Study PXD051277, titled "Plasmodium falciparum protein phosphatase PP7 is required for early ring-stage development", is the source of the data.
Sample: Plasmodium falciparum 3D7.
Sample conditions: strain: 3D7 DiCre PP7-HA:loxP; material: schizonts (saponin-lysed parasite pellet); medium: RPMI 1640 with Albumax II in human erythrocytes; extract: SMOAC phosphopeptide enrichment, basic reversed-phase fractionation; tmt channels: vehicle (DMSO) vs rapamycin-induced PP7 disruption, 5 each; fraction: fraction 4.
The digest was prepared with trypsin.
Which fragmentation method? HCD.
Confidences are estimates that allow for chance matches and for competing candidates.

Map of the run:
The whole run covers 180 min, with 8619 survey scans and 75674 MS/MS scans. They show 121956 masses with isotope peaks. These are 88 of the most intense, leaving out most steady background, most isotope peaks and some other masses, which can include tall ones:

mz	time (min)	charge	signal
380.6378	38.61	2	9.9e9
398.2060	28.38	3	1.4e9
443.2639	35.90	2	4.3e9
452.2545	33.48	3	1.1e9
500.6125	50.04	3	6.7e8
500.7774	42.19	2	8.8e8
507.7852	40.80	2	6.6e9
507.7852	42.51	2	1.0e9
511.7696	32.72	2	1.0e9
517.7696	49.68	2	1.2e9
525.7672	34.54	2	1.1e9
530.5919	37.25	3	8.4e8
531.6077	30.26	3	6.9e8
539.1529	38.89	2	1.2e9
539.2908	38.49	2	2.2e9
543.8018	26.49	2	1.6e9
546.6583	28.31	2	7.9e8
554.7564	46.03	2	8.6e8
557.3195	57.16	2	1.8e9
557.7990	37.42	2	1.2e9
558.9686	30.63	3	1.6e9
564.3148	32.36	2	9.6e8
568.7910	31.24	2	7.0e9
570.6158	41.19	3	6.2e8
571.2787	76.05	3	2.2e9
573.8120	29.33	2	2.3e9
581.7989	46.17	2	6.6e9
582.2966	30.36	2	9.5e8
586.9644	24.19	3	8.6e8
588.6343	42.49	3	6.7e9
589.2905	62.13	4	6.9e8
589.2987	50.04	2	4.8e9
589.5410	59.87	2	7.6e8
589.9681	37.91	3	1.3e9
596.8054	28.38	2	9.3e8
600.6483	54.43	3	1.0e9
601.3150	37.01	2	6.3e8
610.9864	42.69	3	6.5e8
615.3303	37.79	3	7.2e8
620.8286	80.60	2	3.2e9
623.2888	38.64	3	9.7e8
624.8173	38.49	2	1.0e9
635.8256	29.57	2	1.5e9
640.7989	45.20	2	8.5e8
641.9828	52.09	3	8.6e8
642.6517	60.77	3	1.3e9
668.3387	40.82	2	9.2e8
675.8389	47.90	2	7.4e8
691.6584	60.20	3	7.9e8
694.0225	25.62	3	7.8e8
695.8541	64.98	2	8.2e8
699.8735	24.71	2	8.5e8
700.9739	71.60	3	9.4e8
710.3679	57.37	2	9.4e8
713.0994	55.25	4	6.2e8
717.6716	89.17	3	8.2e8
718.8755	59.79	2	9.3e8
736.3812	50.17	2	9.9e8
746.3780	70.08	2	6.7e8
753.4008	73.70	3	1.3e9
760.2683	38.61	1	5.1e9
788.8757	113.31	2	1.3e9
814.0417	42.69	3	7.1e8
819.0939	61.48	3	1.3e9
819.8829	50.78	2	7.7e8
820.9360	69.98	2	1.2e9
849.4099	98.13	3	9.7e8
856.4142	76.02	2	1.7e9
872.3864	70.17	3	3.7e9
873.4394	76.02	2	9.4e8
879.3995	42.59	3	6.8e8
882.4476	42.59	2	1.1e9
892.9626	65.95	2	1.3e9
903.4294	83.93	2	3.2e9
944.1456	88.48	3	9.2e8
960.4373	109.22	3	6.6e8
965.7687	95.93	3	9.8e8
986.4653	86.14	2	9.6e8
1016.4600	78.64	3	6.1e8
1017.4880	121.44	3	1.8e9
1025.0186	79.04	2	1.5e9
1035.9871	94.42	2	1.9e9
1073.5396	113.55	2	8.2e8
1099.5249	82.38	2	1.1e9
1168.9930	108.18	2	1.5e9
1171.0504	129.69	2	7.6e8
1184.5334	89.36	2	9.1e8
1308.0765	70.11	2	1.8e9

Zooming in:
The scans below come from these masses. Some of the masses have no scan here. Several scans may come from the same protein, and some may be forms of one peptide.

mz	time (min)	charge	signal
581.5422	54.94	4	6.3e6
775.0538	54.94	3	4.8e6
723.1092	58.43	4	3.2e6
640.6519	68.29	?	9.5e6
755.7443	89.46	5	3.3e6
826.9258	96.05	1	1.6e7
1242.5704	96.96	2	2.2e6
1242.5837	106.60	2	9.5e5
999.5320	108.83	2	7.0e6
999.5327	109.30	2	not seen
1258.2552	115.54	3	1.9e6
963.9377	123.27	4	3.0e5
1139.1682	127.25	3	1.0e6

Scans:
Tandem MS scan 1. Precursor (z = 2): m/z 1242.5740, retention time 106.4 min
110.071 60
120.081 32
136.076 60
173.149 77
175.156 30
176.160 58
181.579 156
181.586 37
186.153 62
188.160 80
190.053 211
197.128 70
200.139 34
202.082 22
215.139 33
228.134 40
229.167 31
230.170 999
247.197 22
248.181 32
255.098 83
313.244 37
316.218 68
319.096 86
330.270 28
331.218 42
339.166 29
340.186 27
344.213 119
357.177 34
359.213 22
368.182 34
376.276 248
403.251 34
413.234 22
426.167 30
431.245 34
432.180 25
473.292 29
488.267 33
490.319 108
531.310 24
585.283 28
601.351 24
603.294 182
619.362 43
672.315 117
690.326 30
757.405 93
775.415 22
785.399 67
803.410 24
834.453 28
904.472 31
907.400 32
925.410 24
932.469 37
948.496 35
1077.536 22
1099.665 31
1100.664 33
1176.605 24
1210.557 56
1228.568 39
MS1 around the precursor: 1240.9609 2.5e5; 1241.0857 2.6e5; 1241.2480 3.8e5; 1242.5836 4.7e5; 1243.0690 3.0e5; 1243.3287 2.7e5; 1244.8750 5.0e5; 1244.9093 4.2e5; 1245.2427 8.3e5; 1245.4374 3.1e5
Labelled peaks: 376.276 -> y(1) | 490.319 -> y(2) | 619.362 -> y(3) | 834.453 -> y(5) | 948.496 -> y(6) | 1077.536 -> y(7) | 1176.605 -> y(8) | 344.213 -> b(1) | 431.245 -> b(2) | 488.267 -> b(3) | 603.294 -> b(4) | 473.292 -> y(2)-NH3 | 601.351 -> y(3)-H2O | 413.234 -> b(2)-H2O | 585.283 -> b(4)-H2O | 672.315 -> b(5)-H3PO4 | 785.399 -> b(6)-H3PO4 | 932.469 -> b(7)-H3PO4 | 1210.557 -> b(9)-H3PO4 | 316.218 -> a(1) | 403.251 -> a(2) | 426.167 -> int. FYD | 120.081 -> imm(F) | 136.076 -> imm(Y) | 230.170 -> intact tag
Call: [TMT6plex]-NSGDS[Phospho]IFYDVENSQENK[TMT6plex] - 0.75; alternatively [TMT6plex]-NSGDSIFY[Phospho]DVENSQENK[TMT6plex] - 0.25

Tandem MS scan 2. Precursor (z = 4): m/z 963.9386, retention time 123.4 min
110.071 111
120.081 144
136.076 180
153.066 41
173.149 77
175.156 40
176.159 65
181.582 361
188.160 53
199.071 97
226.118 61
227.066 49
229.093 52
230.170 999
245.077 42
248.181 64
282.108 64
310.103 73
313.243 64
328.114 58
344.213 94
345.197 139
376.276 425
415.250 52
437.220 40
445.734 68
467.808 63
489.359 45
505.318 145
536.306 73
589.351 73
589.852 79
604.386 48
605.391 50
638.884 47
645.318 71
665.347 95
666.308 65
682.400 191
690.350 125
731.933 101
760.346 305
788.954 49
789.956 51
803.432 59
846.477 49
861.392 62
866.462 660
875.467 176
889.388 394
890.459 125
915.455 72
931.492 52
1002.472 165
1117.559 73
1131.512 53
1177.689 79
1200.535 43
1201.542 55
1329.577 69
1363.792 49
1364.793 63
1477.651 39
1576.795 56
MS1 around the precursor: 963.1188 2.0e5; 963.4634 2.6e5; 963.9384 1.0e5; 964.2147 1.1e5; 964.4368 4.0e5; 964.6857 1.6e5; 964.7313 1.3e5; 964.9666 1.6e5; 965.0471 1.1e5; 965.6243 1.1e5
Labelled peaks: 376.276 -> y(1) | 467.808 -> y(4)++ | 1177.689 -> y(6) | 589.351 -> y(6)++ | 638.884 -> y(7)++ | 1363.792 -> y(8) | 682.400 -> y(8)++ | 731.933 -> y(9)++ | 788.954 -> y(10)++ | 345.197 -> b(1) | 645.318 -> b(3) | 760.346 -> b(4) | 889.388 -> b(5) | 1002.472 -> b(6) | 1131.512 -> b(7) | 1200.535 -> b(8)-H3PO4 | 1329.577 -> b(9)-H3PO4 | 861.392 -> a(5) | 120.081 -> imm(F) | 136.076 -> imm(Y) | 230.170 -> intact tag | 589.852 -> y(6)++ 13C | 1201.542 -> b(8)-H3PO4 13C | 1364.793 -> y(8) 13C
Call: [TMT6plex]-DWNDEIES[Phospho]EFYS[Phospho]EENNVSVNENSK[TMT6plex]K[TMT6plex] - 0.45; alternatively [TMT6plex]-DWNDEIES[Phospho]EFY[Phospho]SEENNVSVNENSK[TMT6plex]K[TMT6plex] - 0.30; alternatively [TMT6plex]-DWNDEIESEFY[Phospho]S[Phospho]EENNVSVNENSK[TMT6plex]K[TMT6plex] - 0.10

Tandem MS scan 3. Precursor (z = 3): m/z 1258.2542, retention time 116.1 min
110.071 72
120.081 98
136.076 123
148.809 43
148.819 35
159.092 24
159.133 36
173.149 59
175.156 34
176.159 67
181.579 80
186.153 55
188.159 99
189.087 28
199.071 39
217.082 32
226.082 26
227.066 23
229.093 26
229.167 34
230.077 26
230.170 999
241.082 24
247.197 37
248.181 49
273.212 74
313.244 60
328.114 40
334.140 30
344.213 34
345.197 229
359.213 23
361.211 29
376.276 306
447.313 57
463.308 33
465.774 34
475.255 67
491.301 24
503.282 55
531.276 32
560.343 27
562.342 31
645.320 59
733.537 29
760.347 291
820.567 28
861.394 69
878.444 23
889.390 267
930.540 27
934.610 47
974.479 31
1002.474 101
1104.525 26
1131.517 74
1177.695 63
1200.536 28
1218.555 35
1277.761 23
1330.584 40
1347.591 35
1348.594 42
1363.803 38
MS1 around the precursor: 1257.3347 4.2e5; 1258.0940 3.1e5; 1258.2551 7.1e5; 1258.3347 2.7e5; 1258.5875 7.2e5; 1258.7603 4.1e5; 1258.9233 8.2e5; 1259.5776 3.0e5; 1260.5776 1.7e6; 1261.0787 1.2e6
Labelled peaks: 376.276 -> y(1) | 733.537 -> y(2) | 820.567 -> y(3) | 934.610 -> y(4) | 1177.695 -> y(6) | 1363.803 -> y(8) | 345.197 -> b(1) | 531.276 -> b(2) | 645.320 -> b(3) | 760.347 -> b(4) | 889.390 -> b(5) | 1002.474 -> b(6) | 1131.517 -> b(7) | 1218.555 -> b(8) | 1347.591 -> b(9) | 1200.536 -> b(8)-H2O | 503.282 -> a(2) | 861.394 -> a(5) | 974.479 -> a(6) | 189.087 -> int. ES-CO | 199.071 -> int. ES-H2O | 217.082 -> int. ES | 229.093 -> int. NN | 230.077 -> int. ND | 120.081 -> imm(F) | 136.076 -> imm(Y) | 159.092 -> imm(W) | 230.170 -> intact tag | 1348.594 -> b(9) 13C
Call: [TMT6plex]-DWNDEIESEFY[Phospho]SEENNVSVNENSK[TMT6plex]K[TMT6plex] - 0.45; alternatively [TMT6plex]-DWNDEIESEFYS[Phospho]EENNVSVNENSK[TMT6plex]K[TMT6plex] - 0.45

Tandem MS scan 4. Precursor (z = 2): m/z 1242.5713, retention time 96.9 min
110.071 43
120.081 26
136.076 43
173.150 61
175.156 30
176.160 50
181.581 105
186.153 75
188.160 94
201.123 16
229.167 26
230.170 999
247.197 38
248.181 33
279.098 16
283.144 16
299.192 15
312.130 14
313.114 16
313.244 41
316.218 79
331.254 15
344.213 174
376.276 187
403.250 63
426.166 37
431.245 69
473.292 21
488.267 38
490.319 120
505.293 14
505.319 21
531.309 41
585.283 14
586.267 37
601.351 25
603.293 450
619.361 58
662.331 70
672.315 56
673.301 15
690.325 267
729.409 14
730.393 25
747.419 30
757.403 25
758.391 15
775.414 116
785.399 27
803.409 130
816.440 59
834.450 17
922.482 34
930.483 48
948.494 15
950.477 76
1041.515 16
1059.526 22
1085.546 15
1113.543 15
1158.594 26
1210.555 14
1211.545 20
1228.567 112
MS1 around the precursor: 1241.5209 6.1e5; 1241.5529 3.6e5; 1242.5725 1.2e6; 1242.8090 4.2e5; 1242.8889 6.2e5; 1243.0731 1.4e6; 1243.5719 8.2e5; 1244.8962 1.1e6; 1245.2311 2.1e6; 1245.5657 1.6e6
Labelled peaks: 376.276 -> y(1) | 490.319 -> y(2) | 619.361 -> y(3) | 747.419 -> y(4) | 344.213 -> b(1) | 431.245 -> b(2) | 488.267 -> b(3) | 603.293 -> b(4) | 690.325 -> b(5) | 803.409 -> b(6) | 950.477 -> b(7) | 1113.543 -> b(8) | 1228.567 -> b(9) | 473.292 -> y(2)-NH3 | 601.351 -> y(3)-H2O | 729.409 -> y(4)-H2O | 730.393 -> y(4)-NH3 | 816.440 -> y(5)-H3PO4 | 930.483 -> y(6)-H3PO4 | 1059.526 -> y(7)-H3PO4 | 1158.594 -> y(8)-H3PO4 | 585.283 -> b(4)-H2O | 586.267 -> b(4)-NH3 | 672.315 -> b(5)-H2O | 673.301 -> b(5)-NH3 | 785.399 -> b(6)-H2O | 1210.555 -> b(9)-H2O | 1211.545 -> b(9)-NH3 | 316.218 -> a(1) | 403.250 -> a(2) | 662.331 -> a(5) | 775.414 -> a(6) | 922.482 -> a(7) | 1085.546 -> a(8) | 201.123 -> int. SI | 279.098 -> int. YD | 426.166 -> int. FYD | 120.081 -> imm(F) | 136.076 -> imm(Y) | 230.170 -> intact tag
Call: [TMT6plex]-NSGDSIFYDVENS[Phospho]QENK[TMT6plex] - 0.99

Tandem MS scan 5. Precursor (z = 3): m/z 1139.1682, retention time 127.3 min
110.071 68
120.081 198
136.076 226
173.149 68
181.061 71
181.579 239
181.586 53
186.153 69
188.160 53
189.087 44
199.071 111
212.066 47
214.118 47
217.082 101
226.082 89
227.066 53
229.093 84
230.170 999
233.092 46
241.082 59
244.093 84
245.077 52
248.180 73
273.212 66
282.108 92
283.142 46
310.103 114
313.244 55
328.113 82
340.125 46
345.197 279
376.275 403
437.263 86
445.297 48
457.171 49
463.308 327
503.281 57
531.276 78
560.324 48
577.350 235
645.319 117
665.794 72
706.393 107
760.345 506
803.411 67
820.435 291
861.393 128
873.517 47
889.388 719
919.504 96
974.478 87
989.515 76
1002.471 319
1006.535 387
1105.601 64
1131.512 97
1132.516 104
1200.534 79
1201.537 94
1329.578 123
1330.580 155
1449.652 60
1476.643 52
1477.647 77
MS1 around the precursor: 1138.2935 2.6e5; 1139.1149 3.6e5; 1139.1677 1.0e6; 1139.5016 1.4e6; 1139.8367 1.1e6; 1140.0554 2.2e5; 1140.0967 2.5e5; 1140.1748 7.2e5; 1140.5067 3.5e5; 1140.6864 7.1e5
Labelled peaks: 376.275 -> y(1) | 463.308 -> y(2) | 577.350 -> y(3) | 706.393 -> y(4) | 820.435 -> y(5) | 919.504 -> y(6) | 1006.535 -> y(7) | 1105.601 -> y(8) | 345.197 -> b(1) | 531.276 -> b(2) | 645.319 -> b(3) | 760.345 -> b(4) | 889.388 -> b(5) | 1002.471 -> b(6) | 1131.512 -> b(7) | 445.297 -> y(2)-H2O | 560.324 -> y(3)-NH3 | 803.411 -> y(5)-NH3 | 989.515 -> y(7)-NH3 | 1200.534 -> b(8)-H3PO4 | 1329.578 -> b(9)-H3PO4 | 1476.643 -> b(10)-H3PO4 | 503.281 -> a(2) | 861.393 -> a(5) | 974.478 -> a(6) | 189.087 -> int. SE-CO | 199.071 -> int. SE-H2O | 214.118 -> int. NV | 217.082 -> int. SE | 226.082 -> int. EN-H2O | 227.066 -> int. DE-H2O | 229.093 -> int. NN | 244.093 -> int. EN | 245.077 -> int. DE | 120.081 -> imm(F) | 136.076 -> imm(Y) | 230.170 -> intact tag | 1132.516 -> b(7) 13C | 1201.537 -> b(8)-H3PO4 13C | 1330.580 -> b(9)-H3PO4 13C | 1477.647 -> b(10)-H3PO4 13C
Call: [TMT6plex]-DWNDEIES[Phospho]EFYSEENNVSVNENSK[TMT6plex] - 0.90

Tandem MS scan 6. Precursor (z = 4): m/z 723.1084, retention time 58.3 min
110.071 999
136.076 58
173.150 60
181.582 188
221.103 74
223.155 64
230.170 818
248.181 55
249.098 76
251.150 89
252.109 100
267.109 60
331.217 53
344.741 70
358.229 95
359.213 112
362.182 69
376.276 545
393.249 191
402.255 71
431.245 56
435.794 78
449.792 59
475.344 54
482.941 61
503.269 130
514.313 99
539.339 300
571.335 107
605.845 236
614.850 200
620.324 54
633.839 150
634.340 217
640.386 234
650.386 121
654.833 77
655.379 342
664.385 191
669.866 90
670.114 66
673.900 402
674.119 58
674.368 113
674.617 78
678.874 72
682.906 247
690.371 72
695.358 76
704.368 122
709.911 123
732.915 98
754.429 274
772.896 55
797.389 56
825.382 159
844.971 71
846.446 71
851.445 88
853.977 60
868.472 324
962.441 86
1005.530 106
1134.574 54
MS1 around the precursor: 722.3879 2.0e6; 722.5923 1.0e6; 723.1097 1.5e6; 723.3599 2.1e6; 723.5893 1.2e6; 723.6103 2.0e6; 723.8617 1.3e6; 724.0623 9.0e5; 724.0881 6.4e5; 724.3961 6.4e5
Labelled peaks: 376.276 -> y(1) | 539.339 -> y(2) | 640.386 -> y(3) | 754.429 -> y(4) | 868.472 -> y(5) | 1005.530 -> y(6) | 503.269 -> y(6)++ | 1134.574 -> y(7) | 359.213 -> b(1) | 620.324 -> b(6)++ | 851.445 -> y(5)-NH3 | 393.249 -> b(3)-H3PO4++ | 449.792 -> b(4)-H3PO4++ | 514.313 -> b(5)-H3PO4++ | 571.335 -> b(6)-H3PO4++ | 654.833 -> b(7)-H3PO4++ | 704.368 -> b(8)-H3PO4++ | 772.896 -> b(9)-H3PO4++ | 331.217 -> a(1) | 223.155 -> int. HL-CO | 249.098 -> int. EH-H2O | 251.150 -> int. HL | 252.109 -> int. HN | 267.109 -> int. EH | 110.071 -> imm(H) | 136.076 -> imm(Y) | 230.170 -> intact tag
Call: [TMT6plex]-EK[TMT6plex]S[Phospho]IENS[Phospho]VHLEHNNTYK[TMT6plex] - 0.99

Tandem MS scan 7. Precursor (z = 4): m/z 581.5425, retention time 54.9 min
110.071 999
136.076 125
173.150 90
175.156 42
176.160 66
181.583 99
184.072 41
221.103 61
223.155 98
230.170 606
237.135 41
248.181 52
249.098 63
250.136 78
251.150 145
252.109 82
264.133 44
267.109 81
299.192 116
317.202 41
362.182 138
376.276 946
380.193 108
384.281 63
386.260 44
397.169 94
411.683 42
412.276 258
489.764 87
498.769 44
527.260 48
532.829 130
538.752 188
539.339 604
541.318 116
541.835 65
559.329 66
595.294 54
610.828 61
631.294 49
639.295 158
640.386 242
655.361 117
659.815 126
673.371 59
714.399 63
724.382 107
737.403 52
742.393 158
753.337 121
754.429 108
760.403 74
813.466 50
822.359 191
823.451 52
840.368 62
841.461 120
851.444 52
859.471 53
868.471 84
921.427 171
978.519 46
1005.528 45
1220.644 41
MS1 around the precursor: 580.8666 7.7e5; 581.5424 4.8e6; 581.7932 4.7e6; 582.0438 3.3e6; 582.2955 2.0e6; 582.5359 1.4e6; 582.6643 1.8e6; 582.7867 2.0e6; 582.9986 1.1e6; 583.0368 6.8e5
Relative to scan 6, this peptide measures about 566.26 Da lighter. Shared peaks include scan 6's y(1), y(2), y(3), y(4), y(5) and y(6).
Labelled peaks: 376.276 -> y(1) | 539.339 -> y(2) | 640.386 -> y(3) | 754.429 -> y(4) | 868.471 -> y(5) | 1005.528 -> y(6) | 742.393 -> y(10)++ | 397.169 -> b(1) | 639.295 -> b(3) | 753.337 -> b(4) | 840.368 -> b(5) | 538.752 -> b(7)++ | 595.294 -> b(8)++ | 659.815 -> b(9)++ | 737.403 -> y(4)-NH3 | 851.444 -> y(5)-NH3 | 412.276 -> b(2)-H3PO4 | 541.318 -> b(3)-H3PO4 | 655.361 -> b(4)-H3PO4 | 822.359 -> b(5)-H2O | 841.461 -> b(6)-H3PO4 | 921.427 -> b(6)-H2O | 978.519 -> b(7)-H3PO4 | 489.764 -> b(7)-H3PO4++ | 1220.644 -> b(9)-H3PO4 | 610.828 -> b(9)-H3PO4++ | 223.155 -> int. HL-CO | 237.135 -> int. VH | 249.098 -> int. EH-H2O | 251.150 -> int. HL | 252.109 -> int. HN | 267.109 -> int. EH | 362.182 -> int. HLE-H2O | 380.193 -> int. HLE | 110.071 -> imm(H) | 136.076 -> imm(Y) | 230.170 -> intact tag
Call: [TMT6plex]-S[Phospho]IENSVHLEHNNTYK[TMT6plex] - 0.99

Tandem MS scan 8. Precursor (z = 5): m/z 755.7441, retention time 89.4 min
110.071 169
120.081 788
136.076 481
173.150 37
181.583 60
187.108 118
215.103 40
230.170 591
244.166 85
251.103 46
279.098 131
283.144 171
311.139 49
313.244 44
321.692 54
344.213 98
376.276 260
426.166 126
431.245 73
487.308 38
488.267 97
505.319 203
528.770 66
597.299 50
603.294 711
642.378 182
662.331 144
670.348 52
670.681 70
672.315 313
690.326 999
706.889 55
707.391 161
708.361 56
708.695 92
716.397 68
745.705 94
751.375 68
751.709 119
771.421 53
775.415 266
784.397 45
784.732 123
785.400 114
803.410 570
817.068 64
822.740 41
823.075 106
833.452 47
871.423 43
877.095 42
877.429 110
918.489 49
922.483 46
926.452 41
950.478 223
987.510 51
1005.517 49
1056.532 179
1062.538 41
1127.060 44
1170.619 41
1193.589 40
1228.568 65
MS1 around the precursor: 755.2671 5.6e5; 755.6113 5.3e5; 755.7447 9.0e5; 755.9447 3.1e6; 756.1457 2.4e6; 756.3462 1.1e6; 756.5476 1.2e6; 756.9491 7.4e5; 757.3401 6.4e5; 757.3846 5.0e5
Labelled peaks: 376.276 -> y(1) | 505.319 -> y(2) | 642.378 -> y(3) | 321.692 -> y(3)++ | 771.421 -> y(4) | 918.489 -> y(5) | 344.213 -> b(1) | 431.245 -> b(2) | 488.267 -> b(3) | 603.294 -> b(4) | 690.326 -> b(5) | 803.410 -> b(6) | 950.478 -> b(7) | 1228.568 -> b(9) | 1193.589 -> b(17)++ | 487.308 -> y(2)-H2O | 987.510 -> y(6)-H3PO4 | 672.315 -> b(5)-H2O | 785.400 -> b(6)-H2O | 662.331 -> a(5) | 775.415 -> a(6) | 922.483 -> a(7) | 187.108 -> int. DV-CO | 215.103 -> int. DV | 251.103 -> int. YD-CO | 279.098 -> int. YD | 283.144 -> int. FY-CO | 311.139 -> int. FY | 426.166 -> int. FYD | 110.071 -> imm(H) | 120.081 -> imm(F) | 136.076 -> imm(Y) | 230.170 -> intact tag
Call: [TMT6plex]-NSGDSIFYDVENSQENK[TMT6plex]HS[Phospho]S[Phospho]FEHEK[TMT6plex] - 0.45; alternatively [TMT6plex]-NSGDSIFYDVENS[Phospho]QENK[TMT6plex]HS[Phospho]SFEHEK[TMT6plex] - 0.40; alternatively [TMT6plex]-NSGDSIFYDVENS[Phospho]QENK[TMT6plex]HSS[Phospho]FEHEK[TMT6plex] - 0.15

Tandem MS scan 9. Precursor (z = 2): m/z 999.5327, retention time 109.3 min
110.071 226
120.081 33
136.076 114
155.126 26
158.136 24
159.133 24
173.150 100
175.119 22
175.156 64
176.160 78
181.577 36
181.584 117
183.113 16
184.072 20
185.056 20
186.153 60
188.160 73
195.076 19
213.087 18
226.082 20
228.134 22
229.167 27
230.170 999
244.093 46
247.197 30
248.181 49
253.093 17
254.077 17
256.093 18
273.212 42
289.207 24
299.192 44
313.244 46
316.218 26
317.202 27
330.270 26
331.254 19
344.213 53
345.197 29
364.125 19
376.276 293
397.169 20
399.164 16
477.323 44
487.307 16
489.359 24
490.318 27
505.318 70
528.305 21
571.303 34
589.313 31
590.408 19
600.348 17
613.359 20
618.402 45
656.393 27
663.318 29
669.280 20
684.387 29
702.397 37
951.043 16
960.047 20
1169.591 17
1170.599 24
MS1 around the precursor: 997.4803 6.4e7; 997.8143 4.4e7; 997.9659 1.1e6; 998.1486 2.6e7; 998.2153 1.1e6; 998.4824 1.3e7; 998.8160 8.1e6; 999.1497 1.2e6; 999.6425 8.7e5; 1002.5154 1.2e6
Labelled peaks: 376.276 -> y(1) | 505.318 -> y(2) | 618.402 -> y(3) | 397.169 -> b(1) | 669.280 -> b(4) | 487.307 -> y(2)-H2O | 656.393 -> y(9)-H2O++ | 571.303 -> b(4)-H3PO4 | 684.387 -> b(5)-H3PO4 | 1169.591 -> b(9)-H3PO4 | 230.170 -> intact tag | 1170.599 -> b(9)-H3PO4 13C
Call: [TMT6plex]-S[Phospho]SANLINEEIIEK[TMT6plex] - 0.80; alternatively [TMT6plex]-SS[Phospho]ANLINEEIIEK[TMT6plex] - 0.20

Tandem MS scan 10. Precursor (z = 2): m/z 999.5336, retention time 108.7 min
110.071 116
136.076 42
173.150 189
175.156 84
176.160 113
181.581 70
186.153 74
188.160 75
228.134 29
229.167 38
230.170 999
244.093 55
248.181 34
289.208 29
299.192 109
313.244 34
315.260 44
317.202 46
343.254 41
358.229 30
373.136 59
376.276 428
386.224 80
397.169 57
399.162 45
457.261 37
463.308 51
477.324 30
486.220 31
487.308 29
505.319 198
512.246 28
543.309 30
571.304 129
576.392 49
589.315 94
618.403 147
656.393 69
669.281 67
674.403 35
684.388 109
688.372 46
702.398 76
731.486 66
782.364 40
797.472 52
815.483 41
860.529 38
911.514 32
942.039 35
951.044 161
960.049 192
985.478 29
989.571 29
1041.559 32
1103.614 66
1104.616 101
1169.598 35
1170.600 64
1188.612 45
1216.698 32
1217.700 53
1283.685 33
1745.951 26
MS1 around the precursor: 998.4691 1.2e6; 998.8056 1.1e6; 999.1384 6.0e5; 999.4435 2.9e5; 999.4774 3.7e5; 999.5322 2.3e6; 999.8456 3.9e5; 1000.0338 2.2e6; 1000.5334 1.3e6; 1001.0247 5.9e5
Labelled peaks: 376.276 -> y(1) | 505.319 -> y(2) | 618.403 -> y(3) | 731.486 -> y(4) | 860.529 -> y(5) | 989.571 -> y(6) | 1103.614 -> y(7) | 1216.698 -> y(8) | 397.169 -> b(1) | 669.281 -> b(4) | 782.364 -> b(5) | 487.308 -> y(2)-H2O | 543.309 -> y(7)-H2O++ | 656.393 -> y(9)-H2O++ | 386.224 -> b(2)-H3PO4 | 457.261 -> b(3)-H3PO4 | 571.304 -> b(4)-H3PO4 | 684.388 -> b(5)-H3PO4 | 797.472 -> b(6)-H3PO4 | 911.514 -> b(7)-H3PO4 | 1169.598 -> b(9)-H3PO4 | 373.136 -> int. NEE | 486.220 -> int. INEE | 230.170 -> intact tag
Call: [TMT6plex]-S[Phospho]SANLINEEIIEK[TMT6plex] - 0.65; alternatively [TMT6plex]-SS[Phospho]ANLINEEIIEK[TMT6plex] - 0.30

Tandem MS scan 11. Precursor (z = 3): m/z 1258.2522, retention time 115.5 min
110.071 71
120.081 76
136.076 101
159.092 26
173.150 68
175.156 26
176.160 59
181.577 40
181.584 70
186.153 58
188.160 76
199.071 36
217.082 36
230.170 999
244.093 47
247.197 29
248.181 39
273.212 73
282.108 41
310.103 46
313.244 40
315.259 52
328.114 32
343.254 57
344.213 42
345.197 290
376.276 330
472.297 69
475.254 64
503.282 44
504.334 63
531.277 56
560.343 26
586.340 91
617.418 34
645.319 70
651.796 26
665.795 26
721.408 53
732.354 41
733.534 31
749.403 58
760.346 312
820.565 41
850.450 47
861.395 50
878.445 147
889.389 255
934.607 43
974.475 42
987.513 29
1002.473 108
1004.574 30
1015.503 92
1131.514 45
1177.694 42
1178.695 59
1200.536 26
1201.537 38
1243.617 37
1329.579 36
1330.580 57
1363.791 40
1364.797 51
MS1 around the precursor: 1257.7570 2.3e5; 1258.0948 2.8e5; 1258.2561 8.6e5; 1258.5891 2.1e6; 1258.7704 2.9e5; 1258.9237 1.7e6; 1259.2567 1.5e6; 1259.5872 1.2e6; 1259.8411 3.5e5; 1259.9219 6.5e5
Relative to scan 5, this peptide measures about 357.25 Da heavier. The peaks in common include that scan's b(1), b(2), b(3), b(4), b(5), b(6), b(7) and y(1). Moved by the same mass: scan 5's y(2) to 820.565 (y(3) here), y(3) to 934.607 (y(4) here), y(5) to 1177.694 (y(6) here), y(7) to 1363.791 (y(8) here).
Labelled peaks: 376.276 -> y(1) | 733.534 -> y(2) | 820.565 -> y(3) | 934.607 -> y(4) | 1177.694 -> y(6) | 1363.791 -> y(8) | 345.197 -> b(1) | 531.277 -> b(2) | 645.319 -> b(3) | 760.346 -> b(4) | 889.389 -> b(5) | 1002.473 -> b(6) | 1131.514 -> b(7) | 1200.536 -> b(8)-H3PO4 | 1329.579 -> b(9)-H3PO4 | 503.282 -> a(2) | 732.354 -> a(4) | 861.395 -> a(5) | 974.475 -> a(6) | 120.081 -> imm(F) | 136.076 -> imm(Y) | 159.092 -> imm(W) | 230.170 -> intact tag | 1178.695 -> y(6) 13C | 1201.537 -> b(8)-H3PO4 13C | 1330.580 -> b(9)-H3PO4 13C | 1364.797 -> y(8) 13C
Call: [TMT6plex]-DWNDEIES[Phospho]EFYSEENNVSVNENSK[TMT6plex]K[TMT6plex] - 0.55; alternatively [TMT6plex]-DWNDEIESEFYS[Phospho]EENNVSVNENSK[TMT6plex]K[TMT6plex] - 0.20; alternatively [TMT6plex]-DWNDEIESEFY[Phospho]SEENNVSVNENSK[TMT6plex]K[TMT6plex] - 0.20

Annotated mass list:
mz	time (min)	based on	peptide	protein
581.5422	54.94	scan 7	[TMT6plex]-S[Phospho]IENSVHLEHNNTYK[TMT6plex]	Basal complex protein BCP1 (Q8ILA2)
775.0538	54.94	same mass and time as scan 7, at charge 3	[TMT6plex]-S[Phospho]IENSVHLEHNNTYK[TMT6plex]	Basal complex protein BCP1 (Q8ILA2)
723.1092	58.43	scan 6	[TMT6plex]-EK[TMT6plex]S[Phospho]IENS[Phospho]VHLEHNNTYK[TMT6plex]	Basal complex protein BCP1 (Q8ILA2)
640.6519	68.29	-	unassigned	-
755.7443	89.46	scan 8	[TMT6plex]-NSGDSIFYDVENSQENK[TMT6plex]HS[Phospho]S[Phospho]FEHEK[TMT6plex] (site uncertain)	Basal complex protein BCP1 (Q8ILA2)
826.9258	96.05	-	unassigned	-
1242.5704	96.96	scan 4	[TMT6plex]-NSGDSIFYDVENS[Phospho]QENK[TMT6plex]	Basal complex protein BCP1 (Q8ILA2)
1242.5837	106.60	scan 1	[TMT6plex]-NSGDS[Phospho]IFYDVENSQENK[TMT6plex] (site uncertain)	Basal complex protein BCP1 (Q8ILA2)
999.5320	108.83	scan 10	[TMT6plex]-S[Phospho]SANLINEEIIEK[TMT6plex] (site uncertain)	Basal complex protein BCP1 (Q8ILA2)
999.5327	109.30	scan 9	[TMT6plex]-S[Phospho]SANLINEEIIEK[TMT6plex] (site uncertain)	Basal complex protein BCP1 (Q8ILA2)
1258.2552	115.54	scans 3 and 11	[TMT6plex]-DWNDEIES[Phospho]EFYSEENNVSVNENSK[TMT6plex]K[TMT6plex] (site uncertain)	Basal complex protein BCP1 (Q8ILA2)
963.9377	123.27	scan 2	[TMT6plex]-DWNDEIES[Phospho]EFYS[Phospho]EENNVSVNENSK[TMT6plex]K[TMT6plex] (site uncertain)	Basal complex protein BCP1 (Q8ILA2)
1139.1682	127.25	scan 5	[TMT6plex]-DWNDEIES[Phospho]EFYSEENNVSVNENSK[TMT6plex]	Basal complex protein BCP1 (Q8ILA2)

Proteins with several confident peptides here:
- Scans 1, 2, 3, 4, 5, 6, 7, 8, 9, 10 and 11: 7 peptides of Basal complex protein BCP1 (PF3D7_1436200, Q8ILA2). These scans cover residues 13-92 of its 2269 residues.